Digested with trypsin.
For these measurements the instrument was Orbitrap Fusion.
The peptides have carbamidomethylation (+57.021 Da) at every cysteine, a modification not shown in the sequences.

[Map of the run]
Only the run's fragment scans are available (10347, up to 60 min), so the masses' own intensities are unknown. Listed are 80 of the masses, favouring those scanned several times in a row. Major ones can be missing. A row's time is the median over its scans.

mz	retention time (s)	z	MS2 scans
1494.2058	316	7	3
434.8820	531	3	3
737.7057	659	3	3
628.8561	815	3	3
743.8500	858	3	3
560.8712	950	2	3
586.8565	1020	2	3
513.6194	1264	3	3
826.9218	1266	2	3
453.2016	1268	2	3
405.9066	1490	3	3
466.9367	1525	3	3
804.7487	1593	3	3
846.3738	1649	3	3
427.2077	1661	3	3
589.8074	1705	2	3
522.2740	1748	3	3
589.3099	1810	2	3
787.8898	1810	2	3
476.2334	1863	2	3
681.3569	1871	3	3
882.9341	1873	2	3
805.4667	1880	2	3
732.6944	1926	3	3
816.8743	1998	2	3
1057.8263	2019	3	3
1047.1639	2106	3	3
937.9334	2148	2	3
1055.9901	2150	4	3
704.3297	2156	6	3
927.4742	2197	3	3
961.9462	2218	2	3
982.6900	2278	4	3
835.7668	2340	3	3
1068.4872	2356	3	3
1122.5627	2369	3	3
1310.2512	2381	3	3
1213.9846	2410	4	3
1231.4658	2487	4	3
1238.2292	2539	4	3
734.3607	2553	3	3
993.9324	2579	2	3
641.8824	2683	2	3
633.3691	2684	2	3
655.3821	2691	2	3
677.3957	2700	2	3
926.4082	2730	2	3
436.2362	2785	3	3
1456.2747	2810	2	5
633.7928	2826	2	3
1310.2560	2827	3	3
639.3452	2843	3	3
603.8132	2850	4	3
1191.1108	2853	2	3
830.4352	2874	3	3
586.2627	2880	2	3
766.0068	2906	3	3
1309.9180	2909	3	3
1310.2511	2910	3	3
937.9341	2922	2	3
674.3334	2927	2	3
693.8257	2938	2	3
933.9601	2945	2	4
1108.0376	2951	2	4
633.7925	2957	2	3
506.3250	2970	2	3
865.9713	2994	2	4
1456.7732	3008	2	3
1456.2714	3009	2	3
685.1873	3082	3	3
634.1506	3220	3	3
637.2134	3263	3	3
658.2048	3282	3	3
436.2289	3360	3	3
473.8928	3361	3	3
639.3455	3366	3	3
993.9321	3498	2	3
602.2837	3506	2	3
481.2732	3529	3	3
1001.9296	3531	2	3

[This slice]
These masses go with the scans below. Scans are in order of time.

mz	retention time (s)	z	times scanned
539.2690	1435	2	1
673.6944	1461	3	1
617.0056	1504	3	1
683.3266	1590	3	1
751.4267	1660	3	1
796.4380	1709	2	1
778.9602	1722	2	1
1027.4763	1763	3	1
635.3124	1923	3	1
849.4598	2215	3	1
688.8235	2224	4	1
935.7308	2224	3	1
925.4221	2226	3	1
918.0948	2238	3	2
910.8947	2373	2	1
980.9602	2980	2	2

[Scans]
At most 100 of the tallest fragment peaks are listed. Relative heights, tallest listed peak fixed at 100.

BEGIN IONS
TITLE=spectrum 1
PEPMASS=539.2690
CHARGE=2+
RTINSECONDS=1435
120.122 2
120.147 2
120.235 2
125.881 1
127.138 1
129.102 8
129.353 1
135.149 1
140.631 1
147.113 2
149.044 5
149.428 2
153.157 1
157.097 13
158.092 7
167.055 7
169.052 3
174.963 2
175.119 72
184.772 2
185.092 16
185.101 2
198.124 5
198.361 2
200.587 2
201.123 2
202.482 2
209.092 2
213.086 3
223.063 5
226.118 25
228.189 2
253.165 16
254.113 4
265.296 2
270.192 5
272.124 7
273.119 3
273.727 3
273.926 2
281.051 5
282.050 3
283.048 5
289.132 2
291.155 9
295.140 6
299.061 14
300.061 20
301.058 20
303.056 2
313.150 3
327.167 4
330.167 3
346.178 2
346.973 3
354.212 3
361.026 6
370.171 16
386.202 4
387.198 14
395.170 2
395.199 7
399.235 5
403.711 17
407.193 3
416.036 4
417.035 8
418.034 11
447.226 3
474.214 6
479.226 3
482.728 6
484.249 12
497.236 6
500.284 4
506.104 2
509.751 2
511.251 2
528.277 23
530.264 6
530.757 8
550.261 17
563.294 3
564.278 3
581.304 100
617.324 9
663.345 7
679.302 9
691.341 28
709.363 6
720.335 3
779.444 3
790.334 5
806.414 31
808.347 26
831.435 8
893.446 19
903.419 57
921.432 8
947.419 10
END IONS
Marked peaks: 175.119 -> y1+ +R, 387.198 -> y3+ +PD, 484.249 -> y4+ +P, 581.304 -> y5+ +P, 291.155 -> y5++, 709.363 -> y6+ +Q, 806.414 -> y7+ +P, 403.711 -> y7++, 893.446 -> y8+ +S, 447.226 -> y8++, 185.092 -> b2+ +SP, 272.124 -> b3+ +S, 497.236 -> b5+ +PQ, 691.341 -> b7+ +PP, 903.419 -> b9+ +PD, 158.092 -> y1-NH3+, 273.119 -> y2-NH3+, 370.171 -> y3-NH3+, 563.294 -> y5-H2O+, 564.278 -> y5-NH3+, 346.178 -> y6-H2O++, 395.199 -> y7-NH3++, 254.113 -> b3-H2O+, 479.226 -> b5-H2O+, 157.097 -> a2+, 663.345 -> a7+, 530.264 -> p-H2O++, 530.757 -> p-NH3++, 198.124 -> int PQ-CO, 213.086 -> int PD, 226.118 -> int PQ, 295.140 -> int SPQ-H2O, 313.150 -> int SPQ, 407.193 -> int PPPD
Potential peptides:
1. SPSPQPPPDR: 0.98

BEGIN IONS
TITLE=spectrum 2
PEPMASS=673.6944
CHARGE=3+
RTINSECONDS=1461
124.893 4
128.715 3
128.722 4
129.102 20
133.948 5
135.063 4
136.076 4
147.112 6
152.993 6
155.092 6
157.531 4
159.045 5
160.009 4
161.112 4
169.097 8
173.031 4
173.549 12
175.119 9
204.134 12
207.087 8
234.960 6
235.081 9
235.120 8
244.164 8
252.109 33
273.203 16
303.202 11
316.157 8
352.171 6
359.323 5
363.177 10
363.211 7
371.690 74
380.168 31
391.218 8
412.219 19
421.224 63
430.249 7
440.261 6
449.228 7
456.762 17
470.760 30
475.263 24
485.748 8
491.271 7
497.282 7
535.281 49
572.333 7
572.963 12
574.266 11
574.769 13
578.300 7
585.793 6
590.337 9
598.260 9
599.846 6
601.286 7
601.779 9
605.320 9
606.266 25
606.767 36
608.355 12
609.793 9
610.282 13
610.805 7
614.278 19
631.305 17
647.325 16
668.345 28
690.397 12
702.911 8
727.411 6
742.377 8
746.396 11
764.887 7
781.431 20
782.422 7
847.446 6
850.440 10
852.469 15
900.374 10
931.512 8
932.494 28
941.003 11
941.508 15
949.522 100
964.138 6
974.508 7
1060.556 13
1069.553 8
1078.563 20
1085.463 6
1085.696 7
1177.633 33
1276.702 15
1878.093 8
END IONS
Marked peaks: 147.112 -> y1+ +K, 204.134 -> y2+ +G, 303.202 -> y3+ +V, 440.261 -> y4+ +H, 497.282 -> y5+ +G, 668.345 -> y7+ +GN, 781.431 -> y8+ +L, 391.218 -> y8++, 852.469 -> y9+ +A, 949.522 -> y10+ +P, 475.263 -> y10++, 1078.563 -> y11+ +E, 1177.633 -> y12+ +V, 1276.702 -> y13+ +V, 941.003 -> y19++, 252.109 -> b2+ +HN, 380.168 -> b4+ +GA, 614.278 -> b6+ +PH, 742.377 -> b7+ +K, 371.690 -> b7++, 421.224 -> b8++ +V, 470.760 -> b9++ +V, 1069.553 -> b10+ +E, 535.281 -> b10++, 129.102 -> y1-H2O+, 932.494 -> y10-NH3+, 1060.556 -> y11-H2O+, 235.081 -> b2-NH3+, 363.177 -> b7-NH3++, 412.219 -> b8-H2O++, 610.805 -> b12-NH3++, 352.171 -> a4+, 169.097 -> int AP, 235.120 -> int PH, 363.211 -> int PHK, 690.397 -> int PHKVVE, 941.508 -> y19++ 13C
Potential peptides:
1. HNGAPHKVVEPALGNGHVGK isolated at M+1: 0.99

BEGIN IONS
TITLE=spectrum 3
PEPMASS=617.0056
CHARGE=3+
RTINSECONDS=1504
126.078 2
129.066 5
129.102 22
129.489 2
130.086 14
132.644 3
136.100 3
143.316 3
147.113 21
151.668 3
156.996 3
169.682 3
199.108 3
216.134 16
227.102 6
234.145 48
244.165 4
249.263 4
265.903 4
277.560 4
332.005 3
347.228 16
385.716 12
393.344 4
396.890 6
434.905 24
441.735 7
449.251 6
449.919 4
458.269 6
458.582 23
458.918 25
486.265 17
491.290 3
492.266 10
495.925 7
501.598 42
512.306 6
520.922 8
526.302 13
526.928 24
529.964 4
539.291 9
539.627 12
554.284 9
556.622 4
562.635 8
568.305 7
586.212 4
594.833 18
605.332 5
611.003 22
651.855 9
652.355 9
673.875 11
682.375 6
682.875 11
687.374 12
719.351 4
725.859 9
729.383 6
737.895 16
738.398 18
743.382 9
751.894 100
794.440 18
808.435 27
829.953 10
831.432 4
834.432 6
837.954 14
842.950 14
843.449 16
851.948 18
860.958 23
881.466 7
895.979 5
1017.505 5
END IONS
Marked peaks: 147.113 -> y1+ +K, 234.145 -> y2+ +S, 347.228 -> y3+ +L, 682.375 -> y12++, 486.265 -> b4+, 385.716 -> b6++ +QR, 526.302 -> b9++ +PAL, 594.833 -> b10++ +H, 651.855 -> b11++ +N, 687.374 -> b12++ +A, 751.894 -> b13++ +E, 808.435 -> b14++ +L, 851.948 -> b15++ +S, 129.102 -> y1-H2O+, 130.086 -> y1-NH3+, 216.134 -> y2-H2O+, 737.895 -> y13-H2O++, 837.954 -> y15-H2O++, 743.382 -> b13-NH3++, 842.950 -> b15-H2O++, 458.269 -> a4+, 611.003 -> p-H2O+++, 652.355 -> b11++ 13C, 738.398 -> y13-H2O++ 13C, 843.449 -> b15-H2O++ 13C
Potential peptides:
1. RLSEQRPALHNAELSK: 0.99

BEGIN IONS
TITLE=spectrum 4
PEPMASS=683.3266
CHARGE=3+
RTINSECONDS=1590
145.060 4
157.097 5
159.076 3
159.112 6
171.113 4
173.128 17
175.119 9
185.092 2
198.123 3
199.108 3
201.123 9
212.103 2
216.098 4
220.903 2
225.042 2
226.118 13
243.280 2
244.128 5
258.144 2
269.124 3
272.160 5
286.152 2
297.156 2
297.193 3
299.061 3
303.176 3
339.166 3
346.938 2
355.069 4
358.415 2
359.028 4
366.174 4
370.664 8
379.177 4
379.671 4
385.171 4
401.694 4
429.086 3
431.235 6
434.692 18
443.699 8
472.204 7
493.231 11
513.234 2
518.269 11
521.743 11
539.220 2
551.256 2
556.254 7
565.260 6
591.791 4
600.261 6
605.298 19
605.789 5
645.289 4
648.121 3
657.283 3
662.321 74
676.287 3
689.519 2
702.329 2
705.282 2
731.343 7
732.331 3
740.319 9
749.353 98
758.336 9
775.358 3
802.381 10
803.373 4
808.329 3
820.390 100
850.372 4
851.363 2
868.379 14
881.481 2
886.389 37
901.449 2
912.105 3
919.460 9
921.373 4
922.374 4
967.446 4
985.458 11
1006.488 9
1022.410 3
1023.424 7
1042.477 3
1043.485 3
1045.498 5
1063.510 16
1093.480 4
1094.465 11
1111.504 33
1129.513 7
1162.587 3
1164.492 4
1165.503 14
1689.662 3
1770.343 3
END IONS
Marked peaks: 175.119 -> y1+ +R, 303.176 -> y2+ +Q, 431.235 -> y3+ +Q, 518.269 -> y4+ +S, 605.298 -> y5+ +S, 662.321 -> y6+ +G, 749.353 -> y7+ +S, 820.390 -> y8+ +A, 919.460 -> y9+ +V, 1006.488 -> y10+ +S, 1063.510 -> y11+ +G, 1162.587 -> y12+ +V, 185.092 -> b2+ +SP, 472.204 -> b5+ +TAD, 600.261 -> b6+ +Q, 657.283 -> b7+ +G, 758.336 -> b8+ +T, 886.389 -> b9+ +Q, 985.458 -> b10+ +V, 1042.477 -> b11+ +G, 1129.513 -> b12+ +S, 286.152 -> y2-NH3+, 645.289 -> y6-NH3+, 731.343 -> y7-H2O+, 732.331 -> y7-NH3+, 366.174 -> y7-H2O++, 802.381 -> y8-H2O+, 803.373 -> y8-NH3+, 401.694 -> y8-H2O++, 901.449 -> y9-H2O+, 1045.498 -> y11-H2O+, 339.166 -> b4-H2O+, 740.319 -> b8-H2O+, 868.379 -> b9-H2O+, 967.446 -> b10-H2O+, 1111.504 -> b12-H2O+, 157.097 -> a2+, 258.144 -> a3+, 145.060 -> int GS, 159.076 -> int GT, 171.113 -> int VA, 199.108 -> int PT, 216.098 -> int SQ, 226.118 -> int VGS-H2O, 244.128 -> int VGS, 385.171 -> int PTAD, 513.234 -> int PTADQ, 1043.485 -> b11+ 13C
Potential peptides:
1. SPTADQGTQVGSVASGSSQQR: 0.98

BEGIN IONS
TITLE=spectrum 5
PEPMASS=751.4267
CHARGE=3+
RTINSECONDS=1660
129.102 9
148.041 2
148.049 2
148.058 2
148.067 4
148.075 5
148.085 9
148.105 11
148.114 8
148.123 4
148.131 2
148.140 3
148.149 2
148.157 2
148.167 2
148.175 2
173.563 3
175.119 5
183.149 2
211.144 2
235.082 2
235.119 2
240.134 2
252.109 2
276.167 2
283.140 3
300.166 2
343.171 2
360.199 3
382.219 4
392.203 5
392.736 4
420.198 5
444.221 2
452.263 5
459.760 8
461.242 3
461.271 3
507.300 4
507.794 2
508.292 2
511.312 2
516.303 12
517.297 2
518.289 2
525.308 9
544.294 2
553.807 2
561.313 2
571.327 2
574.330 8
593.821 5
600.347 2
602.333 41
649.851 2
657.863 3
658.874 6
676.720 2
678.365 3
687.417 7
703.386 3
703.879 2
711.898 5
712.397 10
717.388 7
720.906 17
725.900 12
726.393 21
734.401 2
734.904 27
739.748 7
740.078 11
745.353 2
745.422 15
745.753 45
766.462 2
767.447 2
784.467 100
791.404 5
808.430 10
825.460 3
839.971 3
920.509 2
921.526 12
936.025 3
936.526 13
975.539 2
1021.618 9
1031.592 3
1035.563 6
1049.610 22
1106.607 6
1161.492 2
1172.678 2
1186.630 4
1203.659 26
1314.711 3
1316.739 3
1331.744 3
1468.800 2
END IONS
Marked peaks: 175.119 -> y1+ +R, 360.199 -> y3+ +GQ, 461.242 -> y4+ +T, 574.330 -> y5+ +L, 687.417 -> y6+ +L, 784.467 -> y7+ +P, 392.736 -> y7++, 921.526 -> y8+ +H, 461.271 -> y8++, 1035.563 -> y9+ +N, 518.289 -> y9++, 1106.607 -> y10+ +A, 553.807 -> y10++, 1203.659 -> y11+ +P, 602.333 -> y11++, 1316.739 -> y12+ +L, 658.874 -> y12++, 936.025 -> y17++, 382.219 -> b3+ +QPR, 808.430 -> b7+, 936.526 -> b8+ +K, 1049.610 -> b9+ +L, 525.308 -> b9++, 1331.744 -> b12+ +PAN, 1468.800 -> b13+ +H, 734.904 -> b13++, 839.971 -> b15++ +PL, 343.171 -> y3-NH3+, 444.221 -> y4-NH3+, 766.462 -> y7-H2O+, 767.447 -> y7-NH3+, 452.263 -> y8-H2O++, 1186.630 -> y11-NH3+, 593.821 -> y11-NH3++, 561.313 -> b5-NH3+, 791.404 -> b7-NH3+, 459.760 -> b8-H2O++, 1031.592 -> b9-H2O+, 516.303 -> b9-H2O++, 600.347 -> b11-H2O++, 1314.711 -> b12-NH3+, 657.863 -> b12-NH3++, 725.900 -> b13-H2O++, 726.393 -> b13-NH3++, 1021.618 -> a9+, 745.422 -> p-H2O+++, 745.753 -> p-NH3+++, 183.149 -> int LP-CO, 211.144 -> int LP, 235.119 -> int HP, 252.109 -> int NH, 283.140 -> int PAN, 420.198 -> int PANH
Potential peptides:
1. QPRPVTEKLPANHPLLTGQR: 0.99

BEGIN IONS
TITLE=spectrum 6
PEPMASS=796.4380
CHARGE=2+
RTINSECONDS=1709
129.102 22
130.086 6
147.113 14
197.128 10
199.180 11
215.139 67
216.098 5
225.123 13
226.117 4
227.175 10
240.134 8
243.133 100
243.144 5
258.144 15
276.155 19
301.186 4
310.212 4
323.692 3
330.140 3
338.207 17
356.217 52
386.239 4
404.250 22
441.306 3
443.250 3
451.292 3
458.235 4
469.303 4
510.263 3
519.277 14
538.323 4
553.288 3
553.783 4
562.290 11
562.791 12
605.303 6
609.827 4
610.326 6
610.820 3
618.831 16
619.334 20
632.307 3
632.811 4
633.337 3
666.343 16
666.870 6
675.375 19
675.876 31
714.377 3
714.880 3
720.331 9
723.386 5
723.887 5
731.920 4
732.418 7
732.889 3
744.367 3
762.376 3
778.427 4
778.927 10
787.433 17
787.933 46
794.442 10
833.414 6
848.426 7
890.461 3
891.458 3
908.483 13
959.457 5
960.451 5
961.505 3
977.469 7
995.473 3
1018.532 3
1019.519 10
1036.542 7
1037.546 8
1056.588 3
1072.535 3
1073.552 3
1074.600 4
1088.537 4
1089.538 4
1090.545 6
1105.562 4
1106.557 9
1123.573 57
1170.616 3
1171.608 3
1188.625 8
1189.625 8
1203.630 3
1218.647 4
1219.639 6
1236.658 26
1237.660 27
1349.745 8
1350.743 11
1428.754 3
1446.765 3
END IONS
Marked peaks: 147.113 -> y1+ +K, 276.155 -> y2+ +E, 404.250 -> y3+ +K, 519.277 -> y4+ +D, 666.343 -> y5+ +F, 794.442 -> y6+ +K, 908.483 -> y7+ +N, 1036.542 -> y8+ +Q, 1123.573 -> y9+ +S, 562.290 -> y9++, 1236.658 -> y10+ +L, 618.831 -> y10++, 1349.745 -> y11+ +L, 675.375 -> y11++, 731.920 -> y12++ +L, 243.133 -> b2+ +EL, 356.217 -> b3+ +L, 469.303 -> b4+ +L, 1188.625 -> b10+, 723.386 -> b12++ +KE, 129.102 -> y1-H2O+, 130.086 -> y1-NH3+, 258.144 -> y2-H2O+, 386.239 -> y3-H2O+, 891.458 -> y7-NH3+, 1018.532 -> y8-H2O+, 1019.519 -> y8-NH3+, 510.263 -> y8-NH3++, 1105.562 -> y9-H2O+, 1106.557 -> y9-NH3+, 553.288 -> y9-H2O++, 553.783 -> y9-NH3++, 1218.647 -> y10-H2O+, 1219.639 -> y10-NH3+, 609.827 -> y10-H2O++, 225.123 -> b2-H2O+, 338.207 -> b3-H2O+, 451.292 -> b4-H2O+, 538.323 -> b5-H2O+, 1170.616 -> b10-H2O+, 1171.608 -> b10-NH3+, 714.377 -> b12-H2O++, 215.139 -> a2+, 441.306 -> a4+, 787.433 -> p-H2O++, 199.180 -> int LL-CO, 216.098 -> int SQ, 227.175 -> int LL, 243.144 -> int NK, 330.140 -> int SQN, 458.235 -> int SQNK, 562.791 -> y9++ 13C, 619.334 -> y10++ 13C, 675.876 -> y11++ 13C, 714.880 -> b12-H2O++ 13C, 723.887 -> b12++ 13C, 732.418 -> y12++ 13C, 1037.546 -> y8+ 13C, 1189.625 -> b10+ 13C, 1237.660 -> y10+ 13C, 1350.743 -> y11+ 13C
Potential peptides:
1. ELLLSQNKFDKEK: 0.99

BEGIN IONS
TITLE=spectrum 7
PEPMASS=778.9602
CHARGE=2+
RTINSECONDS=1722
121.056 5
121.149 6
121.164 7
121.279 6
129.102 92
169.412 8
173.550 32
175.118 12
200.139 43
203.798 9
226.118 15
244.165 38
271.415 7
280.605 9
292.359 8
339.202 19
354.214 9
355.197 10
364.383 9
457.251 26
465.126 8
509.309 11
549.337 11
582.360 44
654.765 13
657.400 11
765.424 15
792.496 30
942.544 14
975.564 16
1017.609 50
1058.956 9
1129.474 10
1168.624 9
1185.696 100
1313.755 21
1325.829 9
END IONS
Marked peaks: 244.165 -> y2+ +PK, 582.360 -> y5+ +PLQ, 792.496 -> y7+ +PL, 1017.609 -> y9+ +PQ, 509.309 -> y9++, 657.400 -> y12++ +KPA, 765.424 -> b8+, 975.564 -> b10+ +PL, 1185.696 -> b12+ +PL, 1313.755 -> b13+ +Q, 129.102 -> y1-H2O+, 226.118 -> b3-H2O+, 354.214 -> b4-H2O+, 355.197 -> b4-NH3+, 200.139 -> int AK, 339.202 -> int QPL, 549.337 -> int PLPLQ
Potential peptides:
1. ATAKPAPQPLPLQPK: 0.90

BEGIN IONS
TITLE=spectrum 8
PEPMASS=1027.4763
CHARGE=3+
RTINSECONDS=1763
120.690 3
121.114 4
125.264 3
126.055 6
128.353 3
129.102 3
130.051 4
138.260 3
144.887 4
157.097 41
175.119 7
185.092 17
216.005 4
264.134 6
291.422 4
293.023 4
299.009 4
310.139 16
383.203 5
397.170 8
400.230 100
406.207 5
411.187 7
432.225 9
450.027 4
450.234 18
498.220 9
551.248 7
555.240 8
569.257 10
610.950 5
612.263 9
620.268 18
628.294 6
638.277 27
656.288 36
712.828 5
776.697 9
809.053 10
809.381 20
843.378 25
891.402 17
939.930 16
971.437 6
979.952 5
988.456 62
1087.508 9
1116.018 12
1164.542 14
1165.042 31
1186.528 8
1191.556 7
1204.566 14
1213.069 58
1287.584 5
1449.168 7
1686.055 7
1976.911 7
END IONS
Marked peaks: no ion series assigned
Potential peptides: unknown

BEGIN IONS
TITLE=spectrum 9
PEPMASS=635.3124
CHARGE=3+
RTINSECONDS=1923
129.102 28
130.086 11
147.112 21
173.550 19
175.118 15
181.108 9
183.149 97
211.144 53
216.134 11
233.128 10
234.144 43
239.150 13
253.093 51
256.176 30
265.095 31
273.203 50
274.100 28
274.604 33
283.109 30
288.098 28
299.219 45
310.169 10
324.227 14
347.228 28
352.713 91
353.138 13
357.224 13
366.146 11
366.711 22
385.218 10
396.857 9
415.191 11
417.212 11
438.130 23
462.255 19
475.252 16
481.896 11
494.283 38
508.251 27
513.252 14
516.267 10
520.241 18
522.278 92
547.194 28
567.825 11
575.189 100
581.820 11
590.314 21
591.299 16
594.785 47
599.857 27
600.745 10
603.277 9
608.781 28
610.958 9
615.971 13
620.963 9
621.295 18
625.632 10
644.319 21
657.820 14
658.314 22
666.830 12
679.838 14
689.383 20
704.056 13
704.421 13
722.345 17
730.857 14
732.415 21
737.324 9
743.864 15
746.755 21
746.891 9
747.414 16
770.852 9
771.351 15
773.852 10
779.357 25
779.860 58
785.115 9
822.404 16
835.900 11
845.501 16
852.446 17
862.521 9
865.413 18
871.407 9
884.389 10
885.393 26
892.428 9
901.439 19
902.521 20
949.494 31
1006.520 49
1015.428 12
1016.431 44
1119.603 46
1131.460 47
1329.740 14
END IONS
Marked peaks: 147.112 -> y1+ +K, 234.144 -> y2+ +S, 347.228 -> y3+ +L, 462.255 -> y4+ +D, 590.314 -> y5+ +Q, 689.383 -> y6+ +V, 852.446 -> y7+ +Y, 949.494 -> y8+ +P, 475.252 -> y8++, 1006.520 -> y9+ +G, 1119.603 -> y10+ +L, 1329.740 -> y12+ +PI, 256.176 -> b2+ +VR, 438.130 -> b3+ +E[+52.9115], 575.189 -> b4+ +H, 288.098 -> b4++, 779.357 -> b13++, 835.900 -> b14++ +L, 129.102 -> y1-H2O+, 130.086 -> y1-NH3+, 216.134 -> y2-H2O+, 239.150 -> b2-NH3+, 547.194 -> a4+, 324.227 -> int PIL, 417.212 -> int GPYV, 603.277 -> int PYVQD
Potential peptides:
1. VREHPILGPYVQDLSK + an iron(III) ion in place of three protons (+52.911 Da) (site open): 0.90

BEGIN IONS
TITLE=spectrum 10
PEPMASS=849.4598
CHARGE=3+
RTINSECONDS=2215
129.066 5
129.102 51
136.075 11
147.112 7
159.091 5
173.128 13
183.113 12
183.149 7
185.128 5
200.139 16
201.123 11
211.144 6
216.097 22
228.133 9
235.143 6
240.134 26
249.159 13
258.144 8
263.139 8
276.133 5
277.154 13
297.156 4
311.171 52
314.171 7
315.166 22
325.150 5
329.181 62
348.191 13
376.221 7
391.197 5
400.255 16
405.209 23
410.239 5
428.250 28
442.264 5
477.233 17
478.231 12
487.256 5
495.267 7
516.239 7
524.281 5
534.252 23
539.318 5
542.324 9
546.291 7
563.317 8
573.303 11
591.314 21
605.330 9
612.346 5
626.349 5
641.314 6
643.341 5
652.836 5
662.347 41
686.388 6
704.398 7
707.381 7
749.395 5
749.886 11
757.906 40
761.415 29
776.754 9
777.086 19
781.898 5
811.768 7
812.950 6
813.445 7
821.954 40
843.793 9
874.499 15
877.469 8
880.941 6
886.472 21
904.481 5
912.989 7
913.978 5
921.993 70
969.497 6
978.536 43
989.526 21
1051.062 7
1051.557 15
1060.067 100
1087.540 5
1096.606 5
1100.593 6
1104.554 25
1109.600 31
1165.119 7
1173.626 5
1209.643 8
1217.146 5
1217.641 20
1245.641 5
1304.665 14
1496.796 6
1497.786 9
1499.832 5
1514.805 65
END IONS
Marked peaks: 147.112 -> y1+ +K, 348.191 -> y3+ +SN, 405.209 -> y4+ +G, 534.252 -> y5+ +E, 662.347 -> y6+ +K, 761.415 -> y7+ +V, 874.499 -> y8+ +I, 989.526 -> y9+ +D, 495.267 -> y9++, 1104.554 -> y10+ +D, 1217.641 -> y11+ +I, 1304.665 -> y12+ +S, 652.836 -> y12++, 1514.805 -> y14+ +PL, 757.906 -> y14++, 821.954 -> y15++ +K, 886.472 -> y16++ +E, 921.993 -> y17++ +A, 978.536 -> y18++ +I, 1060.067 -> y19++ +Y, 1109.600 -> y20++ +V, 1173.626 -> y21++ +Q, 1217.146 -> y22++ +S, 811.768 -> y22+++, 201.123 -> b2+ +LS, 329.181 -> b3+ +Q, 428.250 -> b4+ +V, 591.314 -> b5+ +Y, 704.398 -> b6+ +I, 904.481 -> b8+ +AE, 129.102 -> y1-H2O+, 516.239 -> y5-H2O+, 1496.796 -> y14-H2O+, 1497.786 -> y14-NH3+, 749.395 -> y14-NH3++, 812.950 -> y15-H2O++, 813.445 -> y15-NH3++, 877.469 -> y16-H2O++, 912.989 -> y17-H2O++, 1051.062 -> y19-H2O++, 1051.557 -> y19-NH3++, 1100.593 -> y20-H2O++, 1165.119 -> y21-NH3++, 183.113 -> b2-H2O+, 311.171 -> b3-H2O+, 410.239 -> b4-H2O+, 573.303 -> b5-H2O+, 686.388 -> b6-H2O+, 173.128 -> a2+, 400.255 -> a4+, 563.317 -> a5+, 843.793 -> p-NH3+++, 183.149 -> int PL-CO, 185.128 -> int IA, 200.139 -> int QV-CO, 211.144 -> int PL, 216.097 -> int SQ, 228.133 -> int QV, 235.143 -> int VY-CO, 240.134 -> int EK-H2O, 249.159 -> int YI-CO, 258.144 -> int EK, 263.139 -> int VY, 277.154 -> int YI, 297.156 -> int SQV-H2O, 314.171 -> int IAE, 315.166 -> int SQV, 376.221 -> int VYI, 391.197 -> int QVY, 442.264 -> int IAEK, 477.233 -> int YIAE, 478.231 -> int SQVY, 641.314 -> int PLSIDD, 136.075 -> Imm-Y
Potential peptides:
1. LSQVYIAEKPLSIDDIVKEGSNK: 0.99

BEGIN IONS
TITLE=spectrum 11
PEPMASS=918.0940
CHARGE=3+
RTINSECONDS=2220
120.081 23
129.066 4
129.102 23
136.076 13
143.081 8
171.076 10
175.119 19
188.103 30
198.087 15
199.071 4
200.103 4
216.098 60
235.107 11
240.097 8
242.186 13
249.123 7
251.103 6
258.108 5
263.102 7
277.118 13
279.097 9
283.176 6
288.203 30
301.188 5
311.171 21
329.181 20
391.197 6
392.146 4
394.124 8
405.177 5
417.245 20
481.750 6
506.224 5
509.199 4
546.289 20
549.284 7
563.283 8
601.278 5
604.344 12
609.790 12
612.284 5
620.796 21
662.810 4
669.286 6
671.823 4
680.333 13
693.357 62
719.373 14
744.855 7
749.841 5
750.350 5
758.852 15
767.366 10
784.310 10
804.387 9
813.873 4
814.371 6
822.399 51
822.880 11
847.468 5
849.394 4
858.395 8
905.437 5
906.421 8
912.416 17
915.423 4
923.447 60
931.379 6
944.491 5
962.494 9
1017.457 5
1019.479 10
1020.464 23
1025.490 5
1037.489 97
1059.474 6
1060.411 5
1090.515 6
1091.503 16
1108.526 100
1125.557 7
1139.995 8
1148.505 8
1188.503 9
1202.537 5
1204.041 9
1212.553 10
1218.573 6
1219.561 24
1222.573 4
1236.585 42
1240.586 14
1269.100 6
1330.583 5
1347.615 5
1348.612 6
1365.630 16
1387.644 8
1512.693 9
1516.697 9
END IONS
Marked peaks: 175.119 -> y1+ +R, 288.203 -> y2+ +L, 417.245 -> y3+ +E, 546.289 -> y4+ +E, 693.357 -> y5+ +F, 822.399 -> y6+ +E, 923.447 -> y7+ +T, 1037.489 -> y8+ +N, 1108.526 -> y9+ +A, 1236.585 -> y10+ +Q, 1365.630 -> y11+ +E, 1512.693 -> y12+ +F, 814.371 -> y13++ +D, 1017.457 -> y16++ +KDY, 1148.505 -> y18++ +FD, 1212.553 -> y19++ +K, 1269.100 -> y20++ +L, 216.098 -> b2+ +NT, 329.181 -> b3+ +L, 604.344 -> b5+ +KF, 719.373 -> b6+ +D, 847.468 -> b7+ +K, 962.494 -> b8+ +D, 481.750 -> b8++, 1125.557 -> b9+ +Y, 563.283 -> b9++, 1240.586 -> b10+ +D, 620.796 -> b10++, 1387.644 -> b11+ +F, 1516.697 -> b12+ +E, 758.852 -> b12++, 822.880 -> b13++ +Q, 858.395 -> b14++ +A, 915.423 -> b15++ +N, 804.387 -> y6-H2O+, 905.437 -> y7-H2O+, 906.421 -> y7-NH3+, 1019.479 -> y8-H2O+, 1020.464 -> y8-NH3+, 1090.515 -> y9-H2O+, 1091.503 -> y9-NH3+, 1218.573 -> y10-H2O+, 1219.561 -> y10-NH3+, 609.790 -> y10-H2O++, 1347.615 -> y11-H2O+, 1348.612 -> y11-NH3+, 1139.995 -> y18-NH3++, 1204.041 -> y19-NH3++, 198.087 -> b2-H2O+, 199.071 -> b2-NH3+, 311.171 -> b3-H2O+, 944.491 -> b8-H2O+, 1222.573 -> b10-H2O+, 612.284 -> b10-NH3++, 749.841 -> b12-H2O++, 813.873 -> b13-H2O++, 849.394 -> b14-H2O++, 188.103 -> a2+, 301.188 -> a3+, 912.416 -> p-NH3+++, 200.103 -> int QA, 235.107 -> int FD-CO, 240.097 -> int EQ-H2O, 242.186 -> int LK, 249.123 -> int FE-CO, 251.103 -> int DY-CO, 258.108 -> int EQ, 263.102 -> int FD, 277.118 -> int FE, 279.097 -> int DY, 391.197 -> int KFD, 392.146 -> int DFE, 394.124 -> int DYD, 405.177 -> int FEQ, 506.224 -> int FDKD, 120.081 -> Imm-F, 136.076 -> Imm-Y
Potential peptides:
1. NTLKFDKDYDFEQANTEFEELR: 0.99

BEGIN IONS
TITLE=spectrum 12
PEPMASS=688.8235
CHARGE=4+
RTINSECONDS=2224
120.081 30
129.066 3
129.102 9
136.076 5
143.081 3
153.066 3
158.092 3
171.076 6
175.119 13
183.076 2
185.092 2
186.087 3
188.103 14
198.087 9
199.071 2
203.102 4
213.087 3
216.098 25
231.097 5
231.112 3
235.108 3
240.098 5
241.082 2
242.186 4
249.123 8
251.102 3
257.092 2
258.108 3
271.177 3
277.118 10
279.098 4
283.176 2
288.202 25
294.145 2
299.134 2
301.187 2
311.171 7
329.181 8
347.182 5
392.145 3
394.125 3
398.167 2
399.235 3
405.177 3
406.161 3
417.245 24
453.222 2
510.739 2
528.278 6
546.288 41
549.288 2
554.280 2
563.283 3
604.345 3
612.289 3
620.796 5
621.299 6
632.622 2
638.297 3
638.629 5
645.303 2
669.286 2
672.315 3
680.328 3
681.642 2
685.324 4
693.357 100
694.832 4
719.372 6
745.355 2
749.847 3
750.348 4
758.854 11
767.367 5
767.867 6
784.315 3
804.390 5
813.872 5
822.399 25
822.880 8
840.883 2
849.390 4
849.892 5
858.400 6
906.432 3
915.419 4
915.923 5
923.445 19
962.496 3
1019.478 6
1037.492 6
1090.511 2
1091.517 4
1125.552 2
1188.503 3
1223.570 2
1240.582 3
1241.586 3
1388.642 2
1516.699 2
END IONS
Same neutral mass as scan 11, at another charge and at about the same time. The peaks in common include scan 11's y1+, y2+, y3+, y4+, y5+, y6+, y7+ and y8+.
Marked peaks: 175.119 -> y1+ +R, 288.202 -> y2+ +L, 417.245 -> y3+ +E, 546.288 -> y4+ +E, 693.357 -> y5+ +F, 347.182 -> y5++, 822.399 -> y6+ +E, 923.445 -> y7+ +T, 1037.492 -> y8+ +N, 216.098 -> b2+ +NT, 329.181 -> b3+ +L, 604.345 -> b5+ +KF, 719.372 -> b6+ +D, 962.496 -> b8+ +KD, 1125.552 -> b9+ +Y, 563.283 -> b9++, 1240.582 -> b10+ +D, 620.796 -> b10++, 1516.699 -> b12+ +FE, 758.854 -> b12++, 822.880 -> b13++ +Q, 858.400 -> b14++ +A, 915.419 -> b15++ +N, 158.092 -> y1-NH3+, 271.177 -> y2-NH3+, 399.235 -> y3-H2O+, 528.278 -> y4-H2O+, 804.390 -> y6-H2O+, 453.222 -> y7-H2O++, 1019.478 -> y8-H2O+, 510.739 -> y8-NH3++, 1090.511 -> y9-H2O+, 198.087 -> b2-H2O+, 199.071 -> b2-NH3+, 311.171 -> b3-H2O+, 554.280 -> b9-H2O++, 685.324 -> b11-H2O++, 749.847 -> b12-H2O++, 813.872 -> b13-H2O++, 849.390 -> b14-H2O++, 849.892 -> b14-NH3++, 188.103 -> a2+, 301.187 -> a3+, 186.087 -> int AN, 203.102 -> int TE-CO, 213.087 -> int TE-H2O, 231.097 -> int TE, 240.098 -> int EQ-H2O, 242.186 -> int LK, 249.123 -> int FE-CO, 251.102 -> int DY-CO, 258.108 -> int EQ, 277.118 -> int FE, 279.098 -> int DY, 392.145 -> int DFE, 394.125 -> int DYD, 405.177 -> int FEQ, 406.161 -> int EFE, 120.081 -> Imm-F, 136.076 -> Imm-Y, 621.299 -> b10++ 13C, 750.348 -> b12-H2O++ 13C, 915.923 -> b15++ 13C, 1241.586 -> b10+ 13C
Potential peptides:
1. NTLKFDKDYDFEQANTEFEELR: 0.99

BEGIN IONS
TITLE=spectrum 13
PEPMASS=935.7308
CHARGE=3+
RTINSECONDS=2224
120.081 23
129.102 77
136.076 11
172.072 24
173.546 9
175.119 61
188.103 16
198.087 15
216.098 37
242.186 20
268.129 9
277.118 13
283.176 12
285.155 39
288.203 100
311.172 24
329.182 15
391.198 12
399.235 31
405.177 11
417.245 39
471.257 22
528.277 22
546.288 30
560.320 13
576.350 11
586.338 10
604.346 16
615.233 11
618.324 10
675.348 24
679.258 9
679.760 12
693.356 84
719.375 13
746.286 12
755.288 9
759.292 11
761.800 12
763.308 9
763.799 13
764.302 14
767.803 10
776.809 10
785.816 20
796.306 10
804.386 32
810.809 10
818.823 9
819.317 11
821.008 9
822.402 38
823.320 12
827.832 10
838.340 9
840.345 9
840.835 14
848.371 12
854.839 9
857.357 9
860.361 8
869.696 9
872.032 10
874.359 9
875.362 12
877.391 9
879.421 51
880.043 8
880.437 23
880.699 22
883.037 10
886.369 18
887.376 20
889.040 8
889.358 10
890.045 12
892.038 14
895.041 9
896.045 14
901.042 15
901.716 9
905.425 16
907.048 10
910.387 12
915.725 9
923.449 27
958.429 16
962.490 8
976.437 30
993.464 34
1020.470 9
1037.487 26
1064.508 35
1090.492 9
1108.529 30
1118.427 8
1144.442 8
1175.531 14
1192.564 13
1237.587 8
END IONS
Compared with scan 12, this peptide measures about 52.91 Da heavier. The peaks in common include that scan's y1+, y2+, y3+, y4+, y5+, y6+, y7+ and y8+.
Marked peaks: 175.119 -> y1+ +R, 288.203 -> y2+ +L, 417.245 -> y3+ +E, 546.288 -> y4+ +E, 693.356 -> y5+ +F, 822.402 -> y6+ +E, 923.449 -> y7+ +T, 1037.487 -> y8+ +N, 1108.529 -> y9+ +A, 216.098 -> b2+ +NT, 329.182 -> b3+ +L, 604.346 -> b5+ +KF, 719.375 -> b6+ +D, 962.490 -> b8+ +KD, 399.235 -> y3-H2O+, 528.277 -> y4-H2O+, 675.348 -> y5-H2O+, 804.386 -> y6-H2O+, 1020.470 -> y8-NH3+, 198.087 -> b2-H2O+, 311.172 -> b3-H2O+, 586.338 -> b5-H2O+, 188.103 -> a2+, 576.350 -> a5+, 242.186 -> int LK, 277.118 -> int FE, 391.198 -> int KFD, 405.177 -> int FEQ, 120.081 -> Imm-F, 136.076 -> Imm-Y
Potential peptides:
1. NTLKFDKDYDFEQANTEFEELR plus an iron(III) ion in place of three protons (+52.911 Da), site not determined: 0.90

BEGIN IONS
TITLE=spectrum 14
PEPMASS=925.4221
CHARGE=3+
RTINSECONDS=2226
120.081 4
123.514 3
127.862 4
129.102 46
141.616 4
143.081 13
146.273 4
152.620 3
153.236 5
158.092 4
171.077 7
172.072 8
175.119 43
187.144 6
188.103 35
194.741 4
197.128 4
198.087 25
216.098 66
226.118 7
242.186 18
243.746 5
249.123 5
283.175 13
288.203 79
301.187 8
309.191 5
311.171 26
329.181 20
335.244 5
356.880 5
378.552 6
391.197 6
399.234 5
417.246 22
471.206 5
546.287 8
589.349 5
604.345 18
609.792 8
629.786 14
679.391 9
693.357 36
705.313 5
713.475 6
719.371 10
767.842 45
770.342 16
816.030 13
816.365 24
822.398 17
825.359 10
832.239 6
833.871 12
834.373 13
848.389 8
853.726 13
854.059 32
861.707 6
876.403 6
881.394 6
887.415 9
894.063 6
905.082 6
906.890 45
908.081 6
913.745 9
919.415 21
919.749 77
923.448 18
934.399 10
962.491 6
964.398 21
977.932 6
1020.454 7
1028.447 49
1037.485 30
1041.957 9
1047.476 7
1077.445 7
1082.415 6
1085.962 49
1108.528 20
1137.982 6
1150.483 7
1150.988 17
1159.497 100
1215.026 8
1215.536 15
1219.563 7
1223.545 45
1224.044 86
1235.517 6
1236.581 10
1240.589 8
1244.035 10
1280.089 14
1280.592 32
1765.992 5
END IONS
Relative to scan 12, the neutral mass is about 21.98 Da heavier. Shared peaks include scan 12's y1+, y2+, y3+, y4+, y5+, y6+, y7+ and y8+. Shifted by that mass, divided by the ion's charge: scan 12's b13++ to 833.871.
Marked peaks: 175.119 -> y1+ +R, 288.203 -> y2+ +L, 417.246 -> y3+ +E, 546.287 -> y4+ +E, 693.357 -> y5+ +F, 822.398 -> y6+ +E, 923.448 -> y7+ +T, 1037.485 -> y8+ +N, 1108.528 -> y9+ +A, 1236.581 -> y10+ +Q, 767.842 -> y12++ +FE[+21.9819], 825.359 -> y13++ +D, 906.890 -> y14++ +Y, 964.398 -> y15++ +D, 1028.447 -> y16++ +K, 1085.962 -> y17++ +D, 1159.497 -> y18++ +F, 1223.545 -> y19++ +K, 816.030 -> y19+++, 1280.089 -> y20++ +L, 853.726 -> y20+++, 887.415 -> y21+++ +T, 216.098 -> b2+ +NT, 329.181 -> b3+ +L, 604.345 -> b5+ +KF, 719.371 -> b6+ +D, 962.491 -> b8+ +KD, 1240.589 -> b10+ +YD, 833.871 -> b13++ +FE[+21.9819]Q, 1244.035 -> b20++, 158.092 -> y1-NH3+, 399.234 -> y3-H2O+, 1020.454 -> y8-NH3+, 1219.563 -> y10-NH3+, 609.792 -> y10-H2O++, 1077.445 -> y17-NH3++, 1150.483 -> y18-H2O++, 1150.988 -> y18-NH3++, 1215.026 -> y19-NH3++, 198.087 -> b2-H2O+, 311.171 -> b3-H2O+, 1235.517 -> b20-NH3++, 188.103 -> a2+, 301.187 -> a3+, 919.415 -> p-H2O+++, 919.749 -> p-NH3+++, 242.186 -> int LK, 391.197 -> int KFD, 120.081 -> Imm-F, 816.365 -> y19+++ 13C, 834.373 -> b13++ 13C, 854.059 -> y20+++ 13C, 1215.536 -> y19-NH3++ 13C, 1224.044 -> y19++ 13C, 1280.592 -> y20++ 13C
Potential peptides:
1. NTLKFDKDYDFEQANTEFEELR with a sodium ion in place of a proton (+21.982 Da) (unlocalised): 0.90

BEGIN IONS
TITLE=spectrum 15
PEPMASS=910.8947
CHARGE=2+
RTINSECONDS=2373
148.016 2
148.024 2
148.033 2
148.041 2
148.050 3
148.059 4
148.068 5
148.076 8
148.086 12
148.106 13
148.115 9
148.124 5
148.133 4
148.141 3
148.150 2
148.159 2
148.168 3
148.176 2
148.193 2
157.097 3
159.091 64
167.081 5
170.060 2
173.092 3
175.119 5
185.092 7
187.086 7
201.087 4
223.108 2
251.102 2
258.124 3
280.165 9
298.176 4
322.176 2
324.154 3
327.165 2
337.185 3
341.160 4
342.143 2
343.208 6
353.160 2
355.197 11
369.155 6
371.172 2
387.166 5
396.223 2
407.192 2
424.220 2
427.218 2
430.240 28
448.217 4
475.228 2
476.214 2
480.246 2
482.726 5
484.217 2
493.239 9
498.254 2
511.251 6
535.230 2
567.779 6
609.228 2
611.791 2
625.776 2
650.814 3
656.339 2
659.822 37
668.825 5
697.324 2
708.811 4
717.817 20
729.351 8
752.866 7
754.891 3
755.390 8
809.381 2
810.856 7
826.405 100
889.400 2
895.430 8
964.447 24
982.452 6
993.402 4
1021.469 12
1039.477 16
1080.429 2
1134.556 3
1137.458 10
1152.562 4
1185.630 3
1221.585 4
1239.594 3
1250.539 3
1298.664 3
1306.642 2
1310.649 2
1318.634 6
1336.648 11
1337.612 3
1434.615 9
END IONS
Marked peaks: 175.119 -> y1+ +R, 343.208 -> y3+ +PA, 430.240 -> y4+ +S, 729.351 -> y7+ +PSD, 826.405 -> y8+ +P, 993.402 -> y9+ +S[+79.9663], 1080.429 -> y10+ +S, 1137.458 -> y11+ +G, 1250.539 -> y12+ +L, 625.776 -> y12++, 1434.615 -> y14+ +PS, 717.817 -> y14++, 810.856 -> y15++ +W, 201.087 -> b2+ +EA, 387.166 -> b3+ +W, 484.217 -> b4+ +P, 809.381 -> y8-NH3+, 895.430 -> y9-H3PO4+, 448.217 -> y9-H3PO4++, 982.452 -> y10-H3PO4+, 1039.477 -> y11-H3PO4+, 1152.562 -> y12-H3PO4+, 1239.594 -> y13-H3PO4+, 1336.648 -> y14-H3PO4+, 668.825 -> y14-H3PO4++, 708.811 -> y14-H2O++, 369.155 -> b3-H2O+, 173.092 -> a2+, 157.097 -> int PS-CO, 167.081 -> int PS-H2O, 185.092 -> int PS, 258.124 -> int AW, 280.165 -> int PSL-H2O, 298.176 -> int PSL, 353.160 -> int WPS-H2O, 355.197 -> int PSLG, 371.172 -> int WPS, 609.228 -> int PSLGSS[+79.9663], 159.091 -> Imm-W
Potential peptides:
1. EAWPSLGSS[+79.9663]PPSDSPAR: 0.99

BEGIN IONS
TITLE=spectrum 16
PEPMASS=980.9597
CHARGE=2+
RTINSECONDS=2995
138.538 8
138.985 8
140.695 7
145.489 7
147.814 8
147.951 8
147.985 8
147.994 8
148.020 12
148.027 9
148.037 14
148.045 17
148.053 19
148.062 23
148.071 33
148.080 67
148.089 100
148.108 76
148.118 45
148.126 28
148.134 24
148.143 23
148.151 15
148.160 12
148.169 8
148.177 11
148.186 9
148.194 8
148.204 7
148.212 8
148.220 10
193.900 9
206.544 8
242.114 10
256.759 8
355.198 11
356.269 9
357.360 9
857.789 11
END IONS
Marked peaks: no ion series assigned
Potential peptides: no confident match

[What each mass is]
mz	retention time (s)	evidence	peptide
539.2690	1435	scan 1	SPSPQPPPDR
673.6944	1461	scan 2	HNGAPHKVVEPALGNGHVGK isolated at M+1
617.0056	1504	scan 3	RLSEQRPALHNAELSK
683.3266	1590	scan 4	SPTADQGTQVGSVASGSSQQR
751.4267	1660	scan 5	QPRPVTEKLPANHPLLTGQR
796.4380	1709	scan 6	ELLLSQNKFDKEK
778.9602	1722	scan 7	ATAKPAPQPLPLQPK
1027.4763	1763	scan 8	unknown
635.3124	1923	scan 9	VREHPILGPYVQDLSK with an iron(III) ion in place of three protons (+52.911 Da) (unlocalised)
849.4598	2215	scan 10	LSQVYIAEKPLSIDDIVKEGSNK
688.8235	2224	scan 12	NTLKFDKDYDFEQANTEFEELR
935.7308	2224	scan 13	NTLKFDKDYDFEQANTEFEELR with an iron(III) ion in place of three protons (+52.911 Da); the site is not settled
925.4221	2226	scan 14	NTLKFDKDYDFEQANTEFEELR with a sodium ion in place of a proton (+21.982 Da) (unlocalised)
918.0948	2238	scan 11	NTLKFDKDYDFEQANTEFEELR
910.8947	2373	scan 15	EAWPSLGSS[+79.9663]PPSDSPAR
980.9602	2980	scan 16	unknown